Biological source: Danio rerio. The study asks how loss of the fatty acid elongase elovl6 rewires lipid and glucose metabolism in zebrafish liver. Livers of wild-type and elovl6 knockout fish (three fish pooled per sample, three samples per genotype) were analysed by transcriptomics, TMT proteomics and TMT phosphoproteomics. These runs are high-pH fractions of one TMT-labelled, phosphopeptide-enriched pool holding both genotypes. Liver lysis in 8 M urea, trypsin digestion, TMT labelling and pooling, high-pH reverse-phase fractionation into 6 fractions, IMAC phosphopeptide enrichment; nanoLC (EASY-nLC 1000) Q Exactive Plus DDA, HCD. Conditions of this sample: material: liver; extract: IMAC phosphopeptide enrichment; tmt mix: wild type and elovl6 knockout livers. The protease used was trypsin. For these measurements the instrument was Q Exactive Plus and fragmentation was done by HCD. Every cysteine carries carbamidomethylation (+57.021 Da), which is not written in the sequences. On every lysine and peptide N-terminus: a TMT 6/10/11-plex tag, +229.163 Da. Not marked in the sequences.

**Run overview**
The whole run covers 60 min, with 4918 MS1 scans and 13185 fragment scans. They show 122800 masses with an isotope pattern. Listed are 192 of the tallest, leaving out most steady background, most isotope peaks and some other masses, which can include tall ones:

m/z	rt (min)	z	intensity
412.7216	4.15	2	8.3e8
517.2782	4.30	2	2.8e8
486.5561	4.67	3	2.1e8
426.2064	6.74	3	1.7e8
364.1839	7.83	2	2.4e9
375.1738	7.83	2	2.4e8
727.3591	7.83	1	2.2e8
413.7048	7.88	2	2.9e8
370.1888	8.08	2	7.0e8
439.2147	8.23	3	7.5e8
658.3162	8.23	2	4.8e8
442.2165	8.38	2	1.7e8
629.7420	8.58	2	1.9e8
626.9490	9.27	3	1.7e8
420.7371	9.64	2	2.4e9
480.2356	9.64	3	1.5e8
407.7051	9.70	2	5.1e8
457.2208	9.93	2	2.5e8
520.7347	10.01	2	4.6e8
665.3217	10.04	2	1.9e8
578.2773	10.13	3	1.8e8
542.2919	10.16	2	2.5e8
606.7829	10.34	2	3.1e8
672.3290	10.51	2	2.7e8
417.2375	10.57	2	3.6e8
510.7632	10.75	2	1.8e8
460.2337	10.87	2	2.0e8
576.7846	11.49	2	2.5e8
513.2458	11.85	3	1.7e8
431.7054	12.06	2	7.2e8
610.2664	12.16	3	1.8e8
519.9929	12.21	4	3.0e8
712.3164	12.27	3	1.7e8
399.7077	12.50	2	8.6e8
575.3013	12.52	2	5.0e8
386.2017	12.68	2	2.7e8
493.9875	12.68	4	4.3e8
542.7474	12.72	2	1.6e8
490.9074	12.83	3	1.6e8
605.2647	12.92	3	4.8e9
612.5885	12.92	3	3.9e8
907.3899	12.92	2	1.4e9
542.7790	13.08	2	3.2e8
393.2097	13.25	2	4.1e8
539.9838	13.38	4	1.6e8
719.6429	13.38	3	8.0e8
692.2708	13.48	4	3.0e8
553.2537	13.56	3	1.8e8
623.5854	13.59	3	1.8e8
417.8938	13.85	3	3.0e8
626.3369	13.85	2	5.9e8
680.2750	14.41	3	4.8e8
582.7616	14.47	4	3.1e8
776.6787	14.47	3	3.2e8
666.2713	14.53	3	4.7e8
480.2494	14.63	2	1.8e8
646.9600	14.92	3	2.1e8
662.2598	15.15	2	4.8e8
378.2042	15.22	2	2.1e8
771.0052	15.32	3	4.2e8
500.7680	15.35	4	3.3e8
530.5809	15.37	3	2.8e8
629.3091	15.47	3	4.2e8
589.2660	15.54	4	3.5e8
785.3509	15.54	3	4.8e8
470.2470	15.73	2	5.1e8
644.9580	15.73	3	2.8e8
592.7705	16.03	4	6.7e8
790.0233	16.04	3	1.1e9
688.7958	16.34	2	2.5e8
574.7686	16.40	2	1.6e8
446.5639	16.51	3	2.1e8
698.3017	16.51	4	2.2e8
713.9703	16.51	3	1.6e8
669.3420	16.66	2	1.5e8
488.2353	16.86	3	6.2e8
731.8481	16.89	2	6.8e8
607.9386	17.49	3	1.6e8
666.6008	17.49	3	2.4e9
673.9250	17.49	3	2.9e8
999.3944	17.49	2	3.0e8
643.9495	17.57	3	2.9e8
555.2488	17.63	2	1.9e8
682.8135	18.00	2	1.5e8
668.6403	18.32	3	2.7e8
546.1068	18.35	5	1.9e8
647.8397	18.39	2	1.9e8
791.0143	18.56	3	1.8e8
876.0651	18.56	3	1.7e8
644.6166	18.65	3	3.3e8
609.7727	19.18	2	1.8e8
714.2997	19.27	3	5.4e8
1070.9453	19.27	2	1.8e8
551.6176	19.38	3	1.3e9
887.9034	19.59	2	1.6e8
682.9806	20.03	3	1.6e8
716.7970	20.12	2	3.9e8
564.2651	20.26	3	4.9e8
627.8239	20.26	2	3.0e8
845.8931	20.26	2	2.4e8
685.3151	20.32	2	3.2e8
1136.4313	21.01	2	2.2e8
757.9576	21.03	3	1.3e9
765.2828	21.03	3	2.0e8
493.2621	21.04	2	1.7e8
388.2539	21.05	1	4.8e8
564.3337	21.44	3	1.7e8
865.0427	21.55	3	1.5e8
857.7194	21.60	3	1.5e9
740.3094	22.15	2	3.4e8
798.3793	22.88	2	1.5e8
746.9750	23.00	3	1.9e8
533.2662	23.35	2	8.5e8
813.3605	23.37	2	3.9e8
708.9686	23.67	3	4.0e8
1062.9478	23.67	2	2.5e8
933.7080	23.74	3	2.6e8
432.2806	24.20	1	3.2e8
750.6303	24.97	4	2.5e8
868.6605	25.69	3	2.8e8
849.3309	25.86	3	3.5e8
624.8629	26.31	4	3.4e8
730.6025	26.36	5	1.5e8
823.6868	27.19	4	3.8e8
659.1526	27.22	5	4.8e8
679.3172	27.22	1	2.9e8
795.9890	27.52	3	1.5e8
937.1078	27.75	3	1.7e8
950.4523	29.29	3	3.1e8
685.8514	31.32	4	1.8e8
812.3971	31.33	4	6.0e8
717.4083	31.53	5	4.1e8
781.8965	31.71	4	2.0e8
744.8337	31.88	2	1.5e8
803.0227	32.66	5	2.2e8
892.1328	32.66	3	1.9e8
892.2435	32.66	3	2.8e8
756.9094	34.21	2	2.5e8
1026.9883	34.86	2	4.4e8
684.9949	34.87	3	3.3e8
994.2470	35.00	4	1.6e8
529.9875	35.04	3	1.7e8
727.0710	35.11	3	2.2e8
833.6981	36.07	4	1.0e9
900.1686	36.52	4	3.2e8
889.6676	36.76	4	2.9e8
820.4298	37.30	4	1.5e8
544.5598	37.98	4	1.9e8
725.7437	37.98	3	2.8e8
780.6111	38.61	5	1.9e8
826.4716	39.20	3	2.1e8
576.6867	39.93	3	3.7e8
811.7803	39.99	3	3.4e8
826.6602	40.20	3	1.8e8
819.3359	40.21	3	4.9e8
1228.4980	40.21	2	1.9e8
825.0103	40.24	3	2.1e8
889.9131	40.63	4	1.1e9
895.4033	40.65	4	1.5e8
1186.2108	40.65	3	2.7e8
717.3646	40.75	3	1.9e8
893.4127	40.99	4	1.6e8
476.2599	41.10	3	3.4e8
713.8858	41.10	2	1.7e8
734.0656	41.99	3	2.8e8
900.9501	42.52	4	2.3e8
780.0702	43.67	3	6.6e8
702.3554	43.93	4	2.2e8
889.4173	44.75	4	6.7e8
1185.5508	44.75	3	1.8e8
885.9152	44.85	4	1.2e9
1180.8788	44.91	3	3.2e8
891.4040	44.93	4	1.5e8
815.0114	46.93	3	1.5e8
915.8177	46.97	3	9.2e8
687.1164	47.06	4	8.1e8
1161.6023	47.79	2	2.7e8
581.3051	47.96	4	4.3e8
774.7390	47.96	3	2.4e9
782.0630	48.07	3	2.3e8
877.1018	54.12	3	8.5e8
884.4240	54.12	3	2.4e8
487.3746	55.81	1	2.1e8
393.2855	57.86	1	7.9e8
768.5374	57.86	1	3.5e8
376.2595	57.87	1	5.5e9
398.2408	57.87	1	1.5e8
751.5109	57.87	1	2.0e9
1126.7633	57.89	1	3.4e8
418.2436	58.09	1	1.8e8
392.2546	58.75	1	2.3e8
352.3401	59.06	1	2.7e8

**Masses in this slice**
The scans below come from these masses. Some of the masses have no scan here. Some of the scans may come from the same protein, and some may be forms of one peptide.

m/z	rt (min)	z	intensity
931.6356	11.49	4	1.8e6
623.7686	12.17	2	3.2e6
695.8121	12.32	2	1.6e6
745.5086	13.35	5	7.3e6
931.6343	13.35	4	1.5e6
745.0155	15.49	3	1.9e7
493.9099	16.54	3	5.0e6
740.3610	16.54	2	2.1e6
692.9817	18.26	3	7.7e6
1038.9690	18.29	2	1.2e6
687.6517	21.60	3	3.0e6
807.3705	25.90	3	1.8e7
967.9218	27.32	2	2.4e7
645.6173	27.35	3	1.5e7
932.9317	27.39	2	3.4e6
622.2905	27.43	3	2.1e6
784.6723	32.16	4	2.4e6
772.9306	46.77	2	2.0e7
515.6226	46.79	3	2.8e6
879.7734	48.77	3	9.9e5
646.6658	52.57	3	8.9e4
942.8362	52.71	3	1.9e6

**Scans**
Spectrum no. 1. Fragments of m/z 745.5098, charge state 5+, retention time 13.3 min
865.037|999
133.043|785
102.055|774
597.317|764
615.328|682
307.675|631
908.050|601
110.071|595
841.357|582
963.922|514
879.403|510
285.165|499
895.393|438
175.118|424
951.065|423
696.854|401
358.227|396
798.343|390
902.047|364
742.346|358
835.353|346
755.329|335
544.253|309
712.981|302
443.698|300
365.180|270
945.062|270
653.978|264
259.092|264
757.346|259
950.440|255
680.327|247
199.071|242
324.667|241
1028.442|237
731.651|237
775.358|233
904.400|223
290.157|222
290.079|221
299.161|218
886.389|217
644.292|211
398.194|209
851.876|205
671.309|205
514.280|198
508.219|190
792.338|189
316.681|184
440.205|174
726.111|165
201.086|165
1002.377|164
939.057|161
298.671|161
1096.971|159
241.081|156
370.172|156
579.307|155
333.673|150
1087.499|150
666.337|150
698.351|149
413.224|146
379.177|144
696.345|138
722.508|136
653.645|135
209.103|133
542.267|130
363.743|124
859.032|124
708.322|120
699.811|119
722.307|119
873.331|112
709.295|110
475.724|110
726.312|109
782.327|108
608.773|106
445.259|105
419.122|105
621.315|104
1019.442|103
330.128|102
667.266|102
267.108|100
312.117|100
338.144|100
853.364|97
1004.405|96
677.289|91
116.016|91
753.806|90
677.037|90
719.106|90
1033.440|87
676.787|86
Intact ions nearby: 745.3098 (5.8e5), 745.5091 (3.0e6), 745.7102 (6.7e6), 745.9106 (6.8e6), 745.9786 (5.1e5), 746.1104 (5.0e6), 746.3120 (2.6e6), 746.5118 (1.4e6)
Ions assigned: 865.04 [y23+++], 133.04 [C(cam) immonium], 102.06 [E immonium], 615.33 [b4-H3PO4], 908.05 [y24+++], 110.07 [H immonium], 841.36 [y22+++], 963.92 [y17++], 879.40 [y7], 895.39 [y16++], 175.12 [y1], 951.07 [y25+++], 358.23 [b1], 798.34 [y21+++], 742.35 [y6], 755.33 [y20+++], 544.25 [y9++], 259.09 [int EE], 950.44 [y8], 1028.44 [y18++], 731.65 [y19+++], 775.36 [b5-H3PO4], 904.40 [b6-H3PO4], 290.08 [int CE], 886.39 [y16-H2O++], 644.29 [y11++], 851.88 [y15++], 671.31 [y5], 514.28 [b3-H3PO4], 440.21 [y7++], 201.09 [int EA], 1002.38 [b6], 1096.97 [y19++], 241.08 [int EE-H2O], 1087.50 [y9], 413.22 [y3], 209.10 [int AH], 542.27 [y4], 708.32 [y12++], 699.81 [y12-NH3++], 873.33 [b5], 475.72 [y8++], 608.77 [y10++], 445.26 [b2], 419.12 [int CEE], 1019.44 [y18-H2O++], 330.13 [int EEA], 267.11 [int HE], 312.12 [int EEA-H2O], 338.14 [int EAH], 1004.41 [y26+++], 1033.44 [b7-H3PO4]
Top candidate: QSS[Phospho]TCEEAEEAHEHSGTEQAEHAHAEETHR, 0.85 / QS[Phospho]STCEEAEEAHEHSGTEQAEHAHAEETHR, 0.10 / QSST[Phospho]CEEAEEAHEHSGTEQAEHAHAEETHR, 0.05
Too few site-determining ions to place the modification firmly.

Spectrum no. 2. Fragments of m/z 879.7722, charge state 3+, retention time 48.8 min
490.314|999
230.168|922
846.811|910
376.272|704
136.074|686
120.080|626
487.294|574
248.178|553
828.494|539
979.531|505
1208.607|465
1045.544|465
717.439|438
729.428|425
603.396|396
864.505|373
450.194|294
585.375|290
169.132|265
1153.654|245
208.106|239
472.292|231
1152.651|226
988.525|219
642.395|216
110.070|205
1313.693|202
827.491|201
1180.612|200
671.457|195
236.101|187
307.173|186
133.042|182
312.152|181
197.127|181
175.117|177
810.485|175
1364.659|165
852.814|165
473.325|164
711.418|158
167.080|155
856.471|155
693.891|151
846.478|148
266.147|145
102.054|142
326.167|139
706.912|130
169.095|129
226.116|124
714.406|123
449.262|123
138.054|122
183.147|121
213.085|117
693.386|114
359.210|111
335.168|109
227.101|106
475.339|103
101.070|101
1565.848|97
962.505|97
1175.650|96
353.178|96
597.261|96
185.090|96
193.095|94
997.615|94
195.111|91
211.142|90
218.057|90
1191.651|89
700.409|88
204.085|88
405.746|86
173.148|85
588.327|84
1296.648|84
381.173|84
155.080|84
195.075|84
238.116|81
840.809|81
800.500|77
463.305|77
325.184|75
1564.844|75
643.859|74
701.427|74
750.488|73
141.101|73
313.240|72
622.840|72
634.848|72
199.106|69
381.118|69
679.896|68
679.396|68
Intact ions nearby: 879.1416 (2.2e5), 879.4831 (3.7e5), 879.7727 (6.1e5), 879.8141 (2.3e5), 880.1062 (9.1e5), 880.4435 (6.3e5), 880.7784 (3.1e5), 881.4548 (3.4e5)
Ions assigned: 490.31 [y2], 230.17 [tag ion], 376.27 [y1], 136.07 [Y immonium], 120.08 [F immonium], 828.49 [b6], 979.53 [y6], 1208.61 [b9], 1045.54 [b8], 717.44 [y4], 729.43 [b5], 603.40 [y3], 864.51 [y5], 585.38 [b3], 169.13 [int PV-CO], 472.29 [b2], 988.53 [b7], 642.40 [b4], 1180.61 [a9], 133.04 [C(cam) immonium], 312.15 [int PVD], 197.13 [int PV], 810.49 [b6-H2O], 1364.66 [b11-H3PO4], 711.42 [b5-H2O], 102.05 [E immonium], 359.21 [b1], 962.51 [y6-NH3], 1175.65 [y8], 218.06 [int CG], 700.41 [y4-NH3], 588.33 [y8++], 800.50 [a6], 701.43 [a5], 622.84 [y9-H3PO4++], 381.12 [int CGY]
Top candidate: EILGSVCGYSS[Phospho]PVDFNINK, 0.95

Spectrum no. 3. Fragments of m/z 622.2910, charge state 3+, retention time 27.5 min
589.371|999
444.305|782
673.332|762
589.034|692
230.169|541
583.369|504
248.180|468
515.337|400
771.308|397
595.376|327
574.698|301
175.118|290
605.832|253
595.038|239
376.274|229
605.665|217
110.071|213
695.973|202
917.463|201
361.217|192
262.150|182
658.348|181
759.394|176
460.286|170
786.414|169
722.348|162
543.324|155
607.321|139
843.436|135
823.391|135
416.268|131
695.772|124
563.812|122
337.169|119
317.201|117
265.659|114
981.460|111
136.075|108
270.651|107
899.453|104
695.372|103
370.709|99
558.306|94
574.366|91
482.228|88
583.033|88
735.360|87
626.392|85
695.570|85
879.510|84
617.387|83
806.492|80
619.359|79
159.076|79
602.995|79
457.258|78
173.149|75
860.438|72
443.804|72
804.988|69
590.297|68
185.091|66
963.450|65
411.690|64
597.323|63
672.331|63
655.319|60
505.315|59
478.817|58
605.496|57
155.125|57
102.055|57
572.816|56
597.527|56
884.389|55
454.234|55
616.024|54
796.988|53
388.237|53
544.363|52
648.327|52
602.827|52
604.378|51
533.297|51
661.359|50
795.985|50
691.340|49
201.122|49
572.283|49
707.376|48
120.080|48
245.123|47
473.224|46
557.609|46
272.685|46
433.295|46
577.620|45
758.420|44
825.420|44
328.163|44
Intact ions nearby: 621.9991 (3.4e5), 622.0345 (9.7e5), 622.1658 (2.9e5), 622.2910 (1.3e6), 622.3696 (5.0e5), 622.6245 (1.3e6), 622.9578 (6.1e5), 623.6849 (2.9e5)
Ions assigned: 673.33 [b5-H3PO4], 230.17 [tag ion], 771.31 [b5], 175.12 [y1], 917.46 [y9-CH4SO], 361.22 [y3], 262.15 [y2], 658.35 [y6-CH4SO], 759.39 [y7-CH4SO], 460.29 [y4], 786.41 [b6-H3PO4], 722.35 [y6], 543.32 [y5-CH4SO], 607.32 [y5], 843.44 [b7-H3PO4], 823.39 [y7], 317.20 [b1], 981.46 [y9], 558.31 [b4-H3PO4], 482.23 [y9-H2O++], 457.26 [b3-H3PO4], 860.44 [y8-CH4SO], 590.30 [y5-NH3], 963.45 [y9-H2O], 884.39 [b6], 388.24 [b2], 245.12 [y2-NH3]
Top candidate: SAS[Phospho]TDLGTTDM[Oxidation]VVSR, 0.85 / SAST[Phospho]DLGTTDM[Oxidation]VVSR, 0.10
Too few site-determining ions to place the modification firmly.

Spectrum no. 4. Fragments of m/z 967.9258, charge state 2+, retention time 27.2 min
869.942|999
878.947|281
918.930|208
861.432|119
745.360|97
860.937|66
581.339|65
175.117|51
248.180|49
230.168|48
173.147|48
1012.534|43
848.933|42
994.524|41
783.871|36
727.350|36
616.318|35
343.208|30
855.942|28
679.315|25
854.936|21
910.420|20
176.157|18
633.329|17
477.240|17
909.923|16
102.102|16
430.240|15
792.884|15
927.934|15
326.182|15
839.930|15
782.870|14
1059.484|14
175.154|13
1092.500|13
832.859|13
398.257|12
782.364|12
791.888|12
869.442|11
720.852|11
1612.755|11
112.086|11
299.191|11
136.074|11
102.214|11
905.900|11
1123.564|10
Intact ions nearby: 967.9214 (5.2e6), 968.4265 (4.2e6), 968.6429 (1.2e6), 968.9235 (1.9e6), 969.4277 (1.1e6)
Ions assigned: 918.93 [precursor-H3PO4++], 745.36 [y6], 175.12 [y1], 230.17 [tag ion], 727.35 [y6-H2O], 616.32 [y5], 343.21 [y3], 430.24 [y4], 326.18 [y3-NH3], 1059.48 [y9], 1092.50 [b8-H3PO4], 398.26 [b2-H3PO4], 720.85 [y13-H3PO4++], 112.09 [R-NH3 immonium]
Top candidate: S[Phospho]VGS[Phospho]RAQDEWSPAR, 0.99

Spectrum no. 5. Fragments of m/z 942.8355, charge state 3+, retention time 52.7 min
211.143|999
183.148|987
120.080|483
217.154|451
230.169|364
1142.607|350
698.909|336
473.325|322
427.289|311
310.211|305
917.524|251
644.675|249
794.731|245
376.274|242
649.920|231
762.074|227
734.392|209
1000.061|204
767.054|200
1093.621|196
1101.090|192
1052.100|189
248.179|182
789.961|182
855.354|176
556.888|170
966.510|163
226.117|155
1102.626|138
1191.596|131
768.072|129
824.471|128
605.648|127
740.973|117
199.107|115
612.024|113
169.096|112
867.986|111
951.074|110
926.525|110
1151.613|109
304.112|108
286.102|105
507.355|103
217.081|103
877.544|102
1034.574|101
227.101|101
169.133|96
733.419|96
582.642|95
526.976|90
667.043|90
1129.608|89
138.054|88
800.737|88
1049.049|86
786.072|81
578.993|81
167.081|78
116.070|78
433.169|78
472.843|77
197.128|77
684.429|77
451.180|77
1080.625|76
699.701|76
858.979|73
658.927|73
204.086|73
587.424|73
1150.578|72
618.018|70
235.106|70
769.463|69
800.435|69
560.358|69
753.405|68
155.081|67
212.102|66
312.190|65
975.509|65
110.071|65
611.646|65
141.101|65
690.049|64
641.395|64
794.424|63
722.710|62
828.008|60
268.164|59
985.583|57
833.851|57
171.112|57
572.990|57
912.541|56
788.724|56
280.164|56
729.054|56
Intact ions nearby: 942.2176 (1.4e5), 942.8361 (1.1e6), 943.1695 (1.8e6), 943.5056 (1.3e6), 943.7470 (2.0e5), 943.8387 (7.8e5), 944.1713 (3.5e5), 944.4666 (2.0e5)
Ions assigned: 120.08 [F immonium], 217.15 [y2], 230.17 [tag ion], 698.91 [b6++], 427.29 [y4], 310.21 [int PIV], 649.92 [b6-H3PO4++], 1000.06 [b12-H3PO4++], 1101.09 [b14-H3PO4++], 789.96 [b8-H3PO4++], 556.89 [b4-H3PO4++], 966.51 [b11-H2O++], 1191.60 [b15-H2O++], 926.53 [b11-H3PO4++], 1151.61 [b15-H3PO4++], 304.11 [int SDT], 286.10 [int SDT-H2O], 507.36 [b3-H3PO4++], 733.42 [b7-H3PO4++], 1049.05 [b12++], 472.84 [b2++], 451.18 [int FSDT], 587.42 [b1], 312.19 [int TPI], 975.51 [b11++], 641.40 [b5++]
Top candidate: KKS[Phospho]VADS[Phospho]ISSVFSDTPIVV, 0.98

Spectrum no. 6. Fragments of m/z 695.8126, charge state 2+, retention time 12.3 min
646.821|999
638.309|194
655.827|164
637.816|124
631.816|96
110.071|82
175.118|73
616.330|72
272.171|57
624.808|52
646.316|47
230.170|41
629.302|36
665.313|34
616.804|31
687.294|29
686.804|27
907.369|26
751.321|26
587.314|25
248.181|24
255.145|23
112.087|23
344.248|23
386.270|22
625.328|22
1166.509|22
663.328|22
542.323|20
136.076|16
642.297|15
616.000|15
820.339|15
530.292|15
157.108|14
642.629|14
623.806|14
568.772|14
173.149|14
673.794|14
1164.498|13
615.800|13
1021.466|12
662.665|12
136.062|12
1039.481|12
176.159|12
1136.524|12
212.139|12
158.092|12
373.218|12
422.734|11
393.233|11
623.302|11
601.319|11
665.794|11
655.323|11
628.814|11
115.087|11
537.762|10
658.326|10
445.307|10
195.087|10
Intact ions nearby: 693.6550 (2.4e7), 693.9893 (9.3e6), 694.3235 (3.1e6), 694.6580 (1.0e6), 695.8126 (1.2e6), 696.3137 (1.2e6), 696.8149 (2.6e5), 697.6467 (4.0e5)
Ions assigned: 646.82 [precursor-H3PO4++], 175.12 [y1], 272.17 [y2], 230.17 [tag ion], 687.29 [precursor-NH3++], 686.80 [precursor-H2O++], 907.37 [y8-H3PO4], 751.32 [y6], 255.15 [y2-NH3], 112.09 [R-NH3 immonium], 386.27 [b1], 542.32 [b3-H3PO4], 820.34 [y7-H3PO4], 157.11 [y1-H2O], 1021.47 [b7-H3PO4], 158.09 [y1-NH3], 373.22 [y3], 445.31 [a2]
Top candidate: RSS[Phospho]CMSTPR, 0.75 / RS[Phospho]SCMSTPR, 0.20
Too few site-determining ions to place the modification firmly.

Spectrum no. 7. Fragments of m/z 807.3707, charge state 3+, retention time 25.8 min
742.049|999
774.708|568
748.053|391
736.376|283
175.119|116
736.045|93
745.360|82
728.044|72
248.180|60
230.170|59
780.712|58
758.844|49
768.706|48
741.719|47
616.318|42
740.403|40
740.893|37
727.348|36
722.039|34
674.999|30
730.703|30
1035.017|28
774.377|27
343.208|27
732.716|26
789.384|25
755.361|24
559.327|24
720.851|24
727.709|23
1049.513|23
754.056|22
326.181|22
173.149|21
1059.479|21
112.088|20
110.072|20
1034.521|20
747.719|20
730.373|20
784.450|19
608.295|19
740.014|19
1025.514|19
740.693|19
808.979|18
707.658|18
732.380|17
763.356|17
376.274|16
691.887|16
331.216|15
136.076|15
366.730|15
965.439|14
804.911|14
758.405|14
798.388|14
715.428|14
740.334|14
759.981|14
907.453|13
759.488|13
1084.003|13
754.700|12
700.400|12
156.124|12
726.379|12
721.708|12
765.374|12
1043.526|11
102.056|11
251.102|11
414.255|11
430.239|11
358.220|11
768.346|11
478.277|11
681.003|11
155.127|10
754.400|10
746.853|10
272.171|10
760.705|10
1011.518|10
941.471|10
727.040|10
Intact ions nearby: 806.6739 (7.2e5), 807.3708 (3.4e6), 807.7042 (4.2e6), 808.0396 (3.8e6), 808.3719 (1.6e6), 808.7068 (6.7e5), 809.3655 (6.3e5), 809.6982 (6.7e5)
Against scan 4, this peptide measures about 485.25 Da heavier. Recurring here: that scan's y1, y3, y4, y5, y6 and y9.
Ions assigned: 774.71 [precursor-H3PO4+++], 175.12 [y1], 745.36 [y6], 230.17 [tag ion], 616.32 [y5], 727.35 [y6-H2O], 343.21 [y3], 789.38 [b12-H3PO4++], 559.33 [b3], 720.85 [y13-H3PO4++], 326.18 [y3-NH3], 1059.48 [y9], 112.09 [R-NH3 immonium], 784.45 [b5-H3PO4], 608.30 [y10++], 331.22 [b1], 715.43 [b4], 102.06 [E immonium], 430.24 [y4], 358.22 [b4++]
Top candidate: TVERS[Phospho]VGS[Phospho]RAQDEWSPAR, 0.99

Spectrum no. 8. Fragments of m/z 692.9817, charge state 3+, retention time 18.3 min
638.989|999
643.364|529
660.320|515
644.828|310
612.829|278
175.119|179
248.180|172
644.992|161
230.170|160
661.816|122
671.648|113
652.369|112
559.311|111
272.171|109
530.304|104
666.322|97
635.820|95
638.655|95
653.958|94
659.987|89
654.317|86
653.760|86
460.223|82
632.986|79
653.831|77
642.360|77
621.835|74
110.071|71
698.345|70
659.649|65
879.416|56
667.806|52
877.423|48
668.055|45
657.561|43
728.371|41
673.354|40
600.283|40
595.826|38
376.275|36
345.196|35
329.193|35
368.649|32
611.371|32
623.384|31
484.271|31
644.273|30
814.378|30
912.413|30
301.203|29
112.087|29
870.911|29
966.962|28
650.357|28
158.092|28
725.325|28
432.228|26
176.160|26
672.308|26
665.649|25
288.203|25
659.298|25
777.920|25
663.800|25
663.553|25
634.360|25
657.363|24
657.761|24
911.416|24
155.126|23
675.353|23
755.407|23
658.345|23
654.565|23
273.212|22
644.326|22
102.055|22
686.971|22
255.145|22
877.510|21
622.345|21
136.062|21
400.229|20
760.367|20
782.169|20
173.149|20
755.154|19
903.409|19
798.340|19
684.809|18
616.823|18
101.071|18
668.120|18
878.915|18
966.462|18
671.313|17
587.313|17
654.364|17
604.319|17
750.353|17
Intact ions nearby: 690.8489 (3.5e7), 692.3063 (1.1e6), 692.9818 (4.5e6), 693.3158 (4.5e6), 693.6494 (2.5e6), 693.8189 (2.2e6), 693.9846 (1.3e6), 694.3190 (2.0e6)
Ions assigned: 660.32 [precursor-H3PO4+++], 175.12 [y1], 230.17 [tag ion], 671.65 [precursor-CH4SO+++], 559.31 [y7++], 530.30 [y4], 460.22 [b2], 600.28 [b4-H3PO4], 345.20 [b1], 112.09 [R-NH3 immonium], 158.09 [y1-NH3], 725.33 [b9-H3PO4++], 432.23 [a2], 288.20 [y2], 659.30 [b7++], 686.97 [precursor-H2O+++], 616.82 [y8++], 101.07 [Q immonium]
Top candidate: DDAS[Phospho]M[Oxidation]DKDDNQIR, 0.99

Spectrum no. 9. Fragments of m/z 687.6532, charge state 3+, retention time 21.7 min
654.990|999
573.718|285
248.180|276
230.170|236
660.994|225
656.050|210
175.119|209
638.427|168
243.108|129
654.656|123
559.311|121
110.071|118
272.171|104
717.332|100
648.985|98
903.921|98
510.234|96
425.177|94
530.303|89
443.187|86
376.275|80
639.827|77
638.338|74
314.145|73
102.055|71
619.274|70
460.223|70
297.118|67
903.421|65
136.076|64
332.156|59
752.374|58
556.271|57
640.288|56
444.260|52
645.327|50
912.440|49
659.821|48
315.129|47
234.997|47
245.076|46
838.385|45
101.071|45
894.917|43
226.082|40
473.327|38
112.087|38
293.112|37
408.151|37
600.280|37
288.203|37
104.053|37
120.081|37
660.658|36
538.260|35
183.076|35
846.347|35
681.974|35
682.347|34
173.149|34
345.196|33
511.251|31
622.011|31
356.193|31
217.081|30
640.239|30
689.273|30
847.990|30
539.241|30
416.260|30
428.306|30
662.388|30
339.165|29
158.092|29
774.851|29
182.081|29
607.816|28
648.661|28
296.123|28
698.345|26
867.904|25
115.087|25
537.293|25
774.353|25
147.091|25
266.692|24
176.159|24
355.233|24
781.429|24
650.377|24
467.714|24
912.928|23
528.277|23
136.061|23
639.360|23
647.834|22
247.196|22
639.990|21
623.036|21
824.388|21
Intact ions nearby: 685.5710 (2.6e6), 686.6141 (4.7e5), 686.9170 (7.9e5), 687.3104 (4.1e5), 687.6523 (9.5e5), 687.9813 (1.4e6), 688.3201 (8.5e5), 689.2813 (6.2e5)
Against scan 8, this peptide measures about 15.99 Da lighter. The peaks in common include scan 8's b1, b2, y1, y2, y4 and y7++.
Ions assigned: 654.99 [precursor-H3PO4+++], 230.17 [tag ion], 175.12 [y1], 559.31 [y7++], 717.33 [b9-H3PO4++], 530.30 [y4], 460.22 [b2], 752.37 [y11-H3PO4++], 645.33 [y5], 659.82 [b8-H3PO4++], 838.39 [b11-H3PO4++], 101.07 [Q immonium], 112.09 [R-NH3 immonium], 600.28 [b4-H3PO4], 288.20 [y2], 104.05 [M immonium], 846.35 [b6-H3PO4], 681.97 [precursor-NH3+++], 682.35 [y9++], 345.20 [b1], 356.19 [int NQI], 416.26 [y3], 158.09 [y1-NH3], 774.85 [b10-H3PO4++ isotope], 607.82 [y8-H2O++], 774.35 [b10-H3PO4++]
Top candidate: DDAS[Phospho]MDKDDNQIR, 0.99

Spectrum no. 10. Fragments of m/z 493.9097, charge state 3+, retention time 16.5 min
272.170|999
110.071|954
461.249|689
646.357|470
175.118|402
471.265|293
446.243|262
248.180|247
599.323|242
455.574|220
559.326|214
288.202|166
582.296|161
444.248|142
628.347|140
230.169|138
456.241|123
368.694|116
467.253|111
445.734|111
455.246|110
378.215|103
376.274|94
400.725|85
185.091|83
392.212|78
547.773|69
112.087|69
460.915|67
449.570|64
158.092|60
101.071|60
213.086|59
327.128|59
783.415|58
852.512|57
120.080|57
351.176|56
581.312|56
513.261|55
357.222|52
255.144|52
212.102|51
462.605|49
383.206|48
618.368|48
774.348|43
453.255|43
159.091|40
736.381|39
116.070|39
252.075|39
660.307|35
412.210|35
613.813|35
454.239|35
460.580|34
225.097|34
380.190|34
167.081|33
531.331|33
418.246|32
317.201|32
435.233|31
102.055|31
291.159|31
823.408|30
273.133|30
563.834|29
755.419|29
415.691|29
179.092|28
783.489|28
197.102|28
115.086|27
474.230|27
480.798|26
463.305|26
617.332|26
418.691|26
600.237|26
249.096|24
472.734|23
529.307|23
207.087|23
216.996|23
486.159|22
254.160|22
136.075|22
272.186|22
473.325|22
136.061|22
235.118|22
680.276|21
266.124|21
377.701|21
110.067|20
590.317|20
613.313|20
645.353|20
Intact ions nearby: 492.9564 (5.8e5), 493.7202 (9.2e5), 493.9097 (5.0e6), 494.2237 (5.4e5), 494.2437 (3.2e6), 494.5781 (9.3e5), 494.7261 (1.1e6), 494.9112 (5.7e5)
Ions assigned: 110.07 [H immonium], 461.25 [precursor-H3PO4+++], 646.36 [b4], 175.12 [y1], 471.27 [y4-H3PO4], 446.24 [b2], 599.32 [y5-H3PO4], 559.33 [b3], 288.20 [y2], 628.35 [b4-H2O], 230.17 [tag ion], 456.24 [b6++], 368.69 [y6-H3PO4++], 392.21 [b5++], 547.77 [b8-H3PO4++], 112.09 [R-NH3 immonium], 158.09 [y1-NH3], 101.07 [Q immonium], 783.42 [b5], 513.26 [b7++], 357.22 [y3-H3PO4], 383.21 [b5-H2O++], 736.38 [y6-H3PO4], 412.21 [y7-H3PO4++], 225.10 [int SH], 531.33 [a3], 418.25 [a2], 317.20 [b1], 102.06 [E immonium], 823.41 [y7-H3PO4], 755.42 [a5], 197.10 [int SH-CO], 207.09 [int SH-H2O], 680.28 [y5-NH3], 266.12 [int HQ]
Top candidate: SELSHQNS[Phospho]LR, 0.99

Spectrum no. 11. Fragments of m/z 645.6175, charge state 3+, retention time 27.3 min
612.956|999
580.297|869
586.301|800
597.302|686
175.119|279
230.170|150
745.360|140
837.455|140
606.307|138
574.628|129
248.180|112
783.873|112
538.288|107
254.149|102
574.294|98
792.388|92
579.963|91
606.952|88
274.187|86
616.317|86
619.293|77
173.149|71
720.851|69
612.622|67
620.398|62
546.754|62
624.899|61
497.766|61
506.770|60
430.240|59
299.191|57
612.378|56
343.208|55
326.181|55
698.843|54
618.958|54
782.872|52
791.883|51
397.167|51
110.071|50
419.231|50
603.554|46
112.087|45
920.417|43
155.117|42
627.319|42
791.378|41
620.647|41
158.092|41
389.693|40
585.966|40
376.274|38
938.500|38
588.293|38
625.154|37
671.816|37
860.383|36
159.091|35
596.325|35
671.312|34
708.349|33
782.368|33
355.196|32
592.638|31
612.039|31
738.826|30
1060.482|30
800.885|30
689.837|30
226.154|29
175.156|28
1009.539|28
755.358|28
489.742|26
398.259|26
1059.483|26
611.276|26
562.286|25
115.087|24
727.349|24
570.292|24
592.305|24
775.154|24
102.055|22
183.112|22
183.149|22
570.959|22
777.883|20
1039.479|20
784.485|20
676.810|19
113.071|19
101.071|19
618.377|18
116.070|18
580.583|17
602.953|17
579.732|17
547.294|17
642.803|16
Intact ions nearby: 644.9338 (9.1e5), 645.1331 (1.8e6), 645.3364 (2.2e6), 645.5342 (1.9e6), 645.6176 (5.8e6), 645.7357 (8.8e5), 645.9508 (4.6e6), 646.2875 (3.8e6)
Same neutral mass as scan 4, in a different charge state and at about the same time. The peaks in common include that scan's y1, y3, y4, y5, y6 and y9.
Ions assigned: 612.96 [precursor-H3PO4+++], 175.12 [y1], 230.17 [tag ion], 745.36 [y6], 616.32 [y5], 720.85 [y13-H3PO4++], 546.75 [b8-H3PO4++], 430.24 [y4], 343.21 [y3], 326.18 [y3-NH3], 397.17 [b1], 112.09 [R-NH3 immonium], 158.09 [y1-NH3], 389.69 [b5-H3PO4++], 671.82 [y12-H3PO4++ isotope], 860.38 [y7], 159.09 [W immonium], 671.31 [y12-H3PO4++], 1060.48 [y9 isotope], 398.26 [b2-H3PO4], 1059.48 [y9], 611.28 [b9-H3PO4++], 727.35 [y6-H2O], 102.06 [E immonium], 101.07 [Q immonium], 642.80 [y11-H3PO4++]
Top candidate: S[Phospho]VGS[Phospho]RAQDEWSPAR, 0.99

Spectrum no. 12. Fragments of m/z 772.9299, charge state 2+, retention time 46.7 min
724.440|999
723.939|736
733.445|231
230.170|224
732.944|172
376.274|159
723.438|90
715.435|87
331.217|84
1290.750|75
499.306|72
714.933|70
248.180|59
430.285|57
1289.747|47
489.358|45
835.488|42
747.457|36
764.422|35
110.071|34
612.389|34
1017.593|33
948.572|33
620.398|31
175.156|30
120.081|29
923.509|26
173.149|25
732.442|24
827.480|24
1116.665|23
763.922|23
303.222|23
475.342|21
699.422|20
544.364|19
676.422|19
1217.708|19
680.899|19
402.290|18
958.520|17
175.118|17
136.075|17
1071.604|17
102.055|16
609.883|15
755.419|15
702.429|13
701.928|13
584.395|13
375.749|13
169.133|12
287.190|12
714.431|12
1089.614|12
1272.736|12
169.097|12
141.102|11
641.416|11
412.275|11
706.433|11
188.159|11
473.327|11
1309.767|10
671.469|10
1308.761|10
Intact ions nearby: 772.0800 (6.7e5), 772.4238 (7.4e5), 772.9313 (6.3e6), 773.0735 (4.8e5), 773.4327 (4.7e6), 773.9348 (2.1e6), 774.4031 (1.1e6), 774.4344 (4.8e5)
Ions assigned: 724.44 [precursor-H3PO4++ isotope], 723.94 [precursor-H3PO4++], 230.17 [tag ion], 376.27 [y1], 331.22 [b1], 499.31 [b3-H3PO4], 430.29 [b2], 489.36 [y2], 835.49 [y5], 764.42 [precursor-H2O++ isotope], 612.39 [b4-H3PO4], 1017.59 [y7-H3PO4], 948.57 [y6], 620.40 [y3], 827.48 [b6-H3PO4], 1116.67 [y8-H3PO4], 763.92 [precursor-H2O++], 303.22 [a1], 699.42 [b5-H3PO4], 402.29 [a2], 958.52 [b7-H3PO4], 1071.60 [b8-H3PO4], 412.28 [b2-H2O]
Top candidate: TVS[Phospho]LSQMLK, 0.99

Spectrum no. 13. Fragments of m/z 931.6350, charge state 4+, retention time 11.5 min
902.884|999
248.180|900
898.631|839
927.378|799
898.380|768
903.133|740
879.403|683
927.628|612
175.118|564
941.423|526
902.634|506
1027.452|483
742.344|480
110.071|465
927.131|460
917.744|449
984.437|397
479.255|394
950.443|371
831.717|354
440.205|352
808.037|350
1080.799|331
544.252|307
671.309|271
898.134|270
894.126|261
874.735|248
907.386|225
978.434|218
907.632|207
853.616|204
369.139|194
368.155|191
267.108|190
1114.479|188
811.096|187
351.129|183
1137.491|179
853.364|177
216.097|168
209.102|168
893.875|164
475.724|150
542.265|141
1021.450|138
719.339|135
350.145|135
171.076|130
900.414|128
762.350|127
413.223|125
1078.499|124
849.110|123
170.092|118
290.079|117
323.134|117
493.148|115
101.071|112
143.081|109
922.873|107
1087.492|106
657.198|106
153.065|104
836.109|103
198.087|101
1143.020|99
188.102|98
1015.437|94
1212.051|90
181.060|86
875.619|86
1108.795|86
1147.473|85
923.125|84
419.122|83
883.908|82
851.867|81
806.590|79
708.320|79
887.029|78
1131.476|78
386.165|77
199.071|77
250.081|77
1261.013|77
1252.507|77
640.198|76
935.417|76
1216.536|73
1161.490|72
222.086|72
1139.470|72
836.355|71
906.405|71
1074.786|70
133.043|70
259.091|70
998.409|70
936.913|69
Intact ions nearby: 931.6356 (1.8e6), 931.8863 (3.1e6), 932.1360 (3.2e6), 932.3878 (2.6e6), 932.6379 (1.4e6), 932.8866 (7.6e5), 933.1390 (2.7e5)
Same neutral mass as scan 1, in a different charge state, but 2 min earlier. A modification may sit on another residue here, which would move the fragments between the two sites. Shared peaks include scan 1's y7, y7++, y8, y8++, y9, y9++, y12++ and y15++.
Ions assigned: 927.38 [precursor-NH3++++], 879.40 [y7], 927.63 [precursor-NH3++++ isotope], 175.12 [y1], 742.34 [y6], 110.07 [H immonium], 927.13 [precursor-H2O++++], 950.44 [y8], 440.21 [y7++], 544.25 [y9++], 671.31 [y5], 368.16 [int ETH], 475.72 [y8++], 542.27 [y4], 350.15 [int ETH-H2O], 413.22 [y3], 101.07 [Q immonium], 1087.49 [y9], 419.12 [int CEE], 851.87 [y15++], 708.32 [y12++], 1216.54 [y10], 133.04 [C(cam) immonium]
Top candidate: QS[Phospho]STCEEAEEAHEHSGTEQAEHAHAEETHR, 0.55 / QSS[Phospho]TCEEAEEAHEHSGTEQAEHAHAEETHR, 0.20 / QSST[Phospho]CEEAEEAHEHSGTEQAEHAHAEETHR, 0.05 / QSSTCEEAEEAHEHS[Phospho]GTEQAEHAHAEETHR, 0.05
Too few site-determining ions to place the modification firmly.

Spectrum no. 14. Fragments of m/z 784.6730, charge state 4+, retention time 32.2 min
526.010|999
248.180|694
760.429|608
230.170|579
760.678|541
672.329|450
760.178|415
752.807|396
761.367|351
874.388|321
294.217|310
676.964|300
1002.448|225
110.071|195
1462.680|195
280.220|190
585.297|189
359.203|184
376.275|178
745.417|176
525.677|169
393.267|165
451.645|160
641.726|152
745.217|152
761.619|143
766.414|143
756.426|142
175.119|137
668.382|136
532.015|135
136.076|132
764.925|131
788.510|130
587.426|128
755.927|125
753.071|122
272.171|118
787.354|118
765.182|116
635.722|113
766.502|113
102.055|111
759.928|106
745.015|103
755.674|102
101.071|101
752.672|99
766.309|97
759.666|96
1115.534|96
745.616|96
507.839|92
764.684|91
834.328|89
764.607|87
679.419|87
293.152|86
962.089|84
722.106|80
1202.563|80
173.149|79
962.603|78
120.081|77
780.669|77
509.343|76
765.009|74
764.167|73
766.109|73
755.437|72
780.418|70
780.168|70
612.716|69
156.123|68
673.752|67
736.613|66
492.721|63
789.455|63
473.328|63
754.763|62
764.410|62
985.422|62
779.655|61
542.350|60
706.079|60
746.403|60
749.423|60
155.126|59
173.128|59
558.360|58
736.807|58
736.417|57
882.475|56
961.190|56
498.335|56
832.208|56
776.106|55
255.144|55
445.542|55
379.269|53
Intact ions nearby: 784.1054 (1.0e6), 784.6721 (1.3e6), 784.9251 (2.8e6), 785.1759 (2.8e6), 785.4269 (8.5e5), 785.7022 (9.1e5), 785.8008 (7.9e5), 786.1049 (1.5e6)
Ions assigned: 760.43 [precursor-H3PO4++++ isotope], 230.17 [tag ion], 760.68 [precursor-H3PO4++++ 2nd isotope], 672.33 [y6], 760.18 [precursor-H3PO4++++], 874.39 [y8], 294.22 [b1++], 676.96 [b6++], 1002.45 [y9], 1462.68 [y13], 585.30 [y5], 359.20 [y3], 393.27 [b3++], 451.65 [b6+++], 175.12 [y1], 136.08 [Y immonium], 788.51 [b9-H3PO4++], 587.43 [b1], 272.17 [y2], 787.35 [y7], 766.50 [int PTPLK], 102.06 [E immonium], 101.07 [Q immonium], 1115.53 [y10], 293.15 [y5++], 962.09 [b12-H3PO4++], 1202.56 [y11], 780.67 [precursor-NH3++++ isotope], 780.42 [precursor-NH3++++], 780.17 [precursor-H2O++++], 492.72 [y9-H2O++], 754.76 [b14+++], 985.42 [y9-NH3], 498.34 [b5++], 255.14 [y2-NH3]
Top candidate: KPTPLKPGS[Phospho]PYSIQSDSPESPR, 0.99

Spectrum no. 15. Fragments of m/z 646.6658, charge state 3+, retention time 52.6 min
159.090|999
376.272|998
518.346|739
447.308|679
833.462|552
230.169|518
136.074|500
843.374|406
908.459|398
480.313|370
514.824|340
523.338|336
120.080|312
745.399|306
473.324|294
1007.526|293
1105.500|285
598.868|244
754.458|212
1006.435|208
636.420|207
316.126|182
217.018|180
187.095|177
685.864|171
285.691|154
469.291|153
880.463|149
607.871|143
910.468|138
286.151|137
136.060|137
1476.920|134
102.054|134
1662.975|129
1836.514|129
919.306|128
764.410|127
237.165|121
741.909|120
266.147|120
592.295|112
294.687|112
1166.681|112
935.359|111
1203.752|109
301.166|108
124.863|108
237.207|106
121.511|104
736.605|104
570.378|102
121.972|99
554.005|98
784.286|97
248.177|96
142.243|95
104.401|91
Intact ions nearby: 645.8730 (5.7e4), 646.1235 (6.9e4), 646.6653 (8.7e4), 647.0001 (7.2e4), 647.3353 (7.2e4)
Ions assigned: 159.09 [W immonium], 376.27 [y1], 518.35 [y3], 447.31 [y2], 833.46 [y5], 230.17 [tag ion], 136.07 [Y immonium], 843.37 [b5], 908.46 [b6-H3PO4], 120.08 [F immonium], 745.40 [b5-H3PO4], 1007.53 [b7-H3PO4], 1105.50 [b7], 1006.44 [b6], 316.13 [int WE], 469.29 [b3-H3PO4], 286.15 [int VW], 102.05 [E immonium]
Top candidate: GLS[Phospho]FEYVWEAAK, 0.98

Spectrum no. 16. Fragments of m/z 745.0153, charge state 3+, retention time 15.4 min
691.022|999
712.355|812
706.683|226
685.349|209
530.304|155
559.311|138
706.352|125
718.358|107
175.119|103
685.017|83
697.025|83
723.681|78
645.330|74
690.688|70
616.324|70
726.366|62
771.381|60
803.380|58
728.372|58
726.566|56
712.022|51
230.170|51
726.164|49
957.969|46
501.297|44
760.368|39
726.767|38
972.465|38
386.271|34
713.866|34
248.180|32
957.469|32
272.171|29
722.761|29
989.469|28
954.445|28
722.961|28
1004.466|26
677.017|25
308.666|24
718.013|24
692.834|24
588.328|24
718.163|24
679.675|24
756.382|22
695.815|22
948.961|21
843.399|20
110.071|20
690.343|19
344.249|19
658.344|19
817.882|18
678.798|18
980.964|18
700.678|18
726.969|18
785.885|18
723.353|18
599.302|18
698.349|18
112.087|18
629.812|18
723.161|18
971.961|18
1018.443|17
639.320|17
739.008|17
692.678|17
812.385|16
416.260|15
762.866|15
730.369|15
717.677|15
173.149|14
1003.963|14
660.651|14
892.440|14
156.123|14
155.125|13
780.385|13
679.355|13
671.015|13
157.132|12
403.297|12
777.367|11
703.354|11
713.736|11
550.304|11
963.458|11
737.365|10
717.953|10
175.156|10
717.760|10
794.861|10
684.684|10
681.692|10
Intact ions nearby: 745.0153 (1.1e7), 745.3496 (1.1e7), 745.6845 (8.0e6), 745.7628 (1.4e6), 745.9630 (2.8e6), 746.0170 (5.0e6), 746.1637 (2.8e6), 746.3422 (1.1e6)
Against scan 8, this peptide measures about 156.10 Da heavier. Recurring here: scan 8's y1, y4 and y7++. Shifted by that mass: scan 8's b1 to 501.30 (b2 here), b2 to 616.32 (b3 here).
Ions assigned: 712.36 [precursor-H3PO4+++], 530.30 [y4], 559.31 [y7++], 175.12 [y1], 723.68 [precursor-CH4SO+++], 645.33 [y5], 616.32 [b3], 803.38 [b10-H3PO4++], 230.17 [tag ion], 501.30 [b2], 386.27 [b1], 308.67 [b3++], 588.33 [a3], 756.38 [b5-H3PO4], 690.34 [y9++], 658.34 [y9-CH4SO++], 817.88 [y12-H3PO4++], 599.30 [b3-NH3], 112.09 [R-NH3 immonium], 1018.44 [b7-H3PO4], 739.01 [precursor-H2O+++], 416.26 [y3], 550.30 [y7-H2O++], 794.86 [b9++]
Top candidate: RDDAS[Phospho]M[Oxidation]DKDDNQIR, 0.99

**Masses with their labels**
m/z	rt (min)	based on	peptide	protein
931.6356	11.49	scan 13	QS[Phospho]STCEEAEEAHEHSGTEQAEHAHAEETHR (site uncertain)	fam114a1
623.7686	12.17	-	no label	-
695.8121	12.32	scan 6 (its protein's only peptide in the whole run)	RSS[Phospho]CMSTPR (site uncertain)	trak1a (rests on one peptide)
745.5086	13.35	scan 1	QSS[Phospho]TCEEAEEAHEHSGTEQAEHAHAEETHR (site uncertain)	fam114a1
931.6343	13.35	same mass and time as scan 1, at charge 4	QSS[Phospho]TCEEAEEAHEHSGTEQAEHAHAEETHR (site uncertain)	fam114a1
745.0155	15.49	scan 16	RDDAS[Phospho]M[Oxidation]DKDDNQIR	r3hdm2
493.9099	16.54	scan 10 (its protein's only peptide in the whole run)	SELSHQNS[Phospho]LR	kcnj8 (rests on one peptide)
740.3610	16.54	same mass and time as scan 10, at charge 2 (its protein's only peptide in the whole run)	SELSHQNS[Phospho]LR	kcnj8 (rests on one peptide)
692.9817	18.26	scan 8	DDAS[Phospho]M[Oxidation]DKDDNQIR	r3hdm2
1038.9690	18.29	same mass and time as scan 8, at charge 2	DDAS[Phospho]M[Oxidation]DKDDNQIR	r3hdm2
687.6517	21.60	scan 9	DDAS[Phospho]MDKDDNQIR	r3hdm2
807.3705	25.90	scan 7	TVERS[Phospho]VGS[Phospho]RAQDEWSPAR	Mannosyl-oligosaccharide 1,2-alpha-mannosidase IA isoform X1 (A0AC58HI94)
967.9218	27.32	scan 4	S[Phospho]VGS[Phospho]RAQDEWSPAR	Mannosyl-oligosaccharide 1,2-alpha-mannosidase IA isoform X1 (A0AC58HI94)
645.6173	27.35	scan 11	S[Phospho]VGS[Phospho]RAQDEWSPAR	Mannosyl-oligosaccharide 1,2-alpha-mannosidase IA isoform X1 (A0AC58HI94)
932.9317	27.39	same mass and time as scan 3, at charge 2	SAS[Phospho]TDLGTTDM[Oxidation]VVSR (site uncertain)	r3hdm2
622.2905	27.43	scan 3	SAS[Phospho]TDLGTTDM[Oxidation]VVSR (site uncertain)	r3hdm2
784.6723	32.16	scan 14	KPTPLKPGS[Phospho]PYSIQSDSPESPR	akap11
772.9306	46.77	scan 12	TVS[Phospho]LSQMLK	fam114a1
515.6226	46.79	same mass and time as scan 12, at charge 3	TVS[Phospho]LSQMLK	fam114a1
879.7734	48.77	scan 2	EILGSVCGYSS[Phospho]PVDFNINK	akap11
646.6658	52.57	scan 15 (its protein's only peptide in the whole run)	GLS[Phospho]FEYVWEAAK	lmtk2 (rests on one peptide)
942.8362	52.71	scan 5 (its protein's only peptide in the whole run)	KKS[Phospho]VADS[Phospho]ISSVFSDTPIVV	amigo1 (rests on one peptide)

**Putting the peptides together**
- Scans 1, 12 and 13: 2 peptides of Protein NOXP20 isoform X1 (fam114a1, A0A8M3B814). These scans cover residues 145-174 and 227-235 of its 559 residues.
- Scans 2 and 14: 2 peptides of A-kinase anchor protein 11 isoform X1 (akap11, A0A8M6Z8J5). These scans cover residues 397-418 and 484-502 of its 1803 residues.
- Scans 3, 8, 9 and 16: 3 peptides of R3H domain-containing protein 2 isoform X1 (r3hdm2, A0AC58JWM1). These scans cover residues 258-271 and 935-949 of its 1052 residues.
- Scans 4, 7 and 11: 2 peptides of Mannosyl-oligosaccharide 1,2-alpha-mannosidase IA isoform X1 (LOC101882461, A0AC58HI94). These scans cover residues 107-124 of its 637 residues.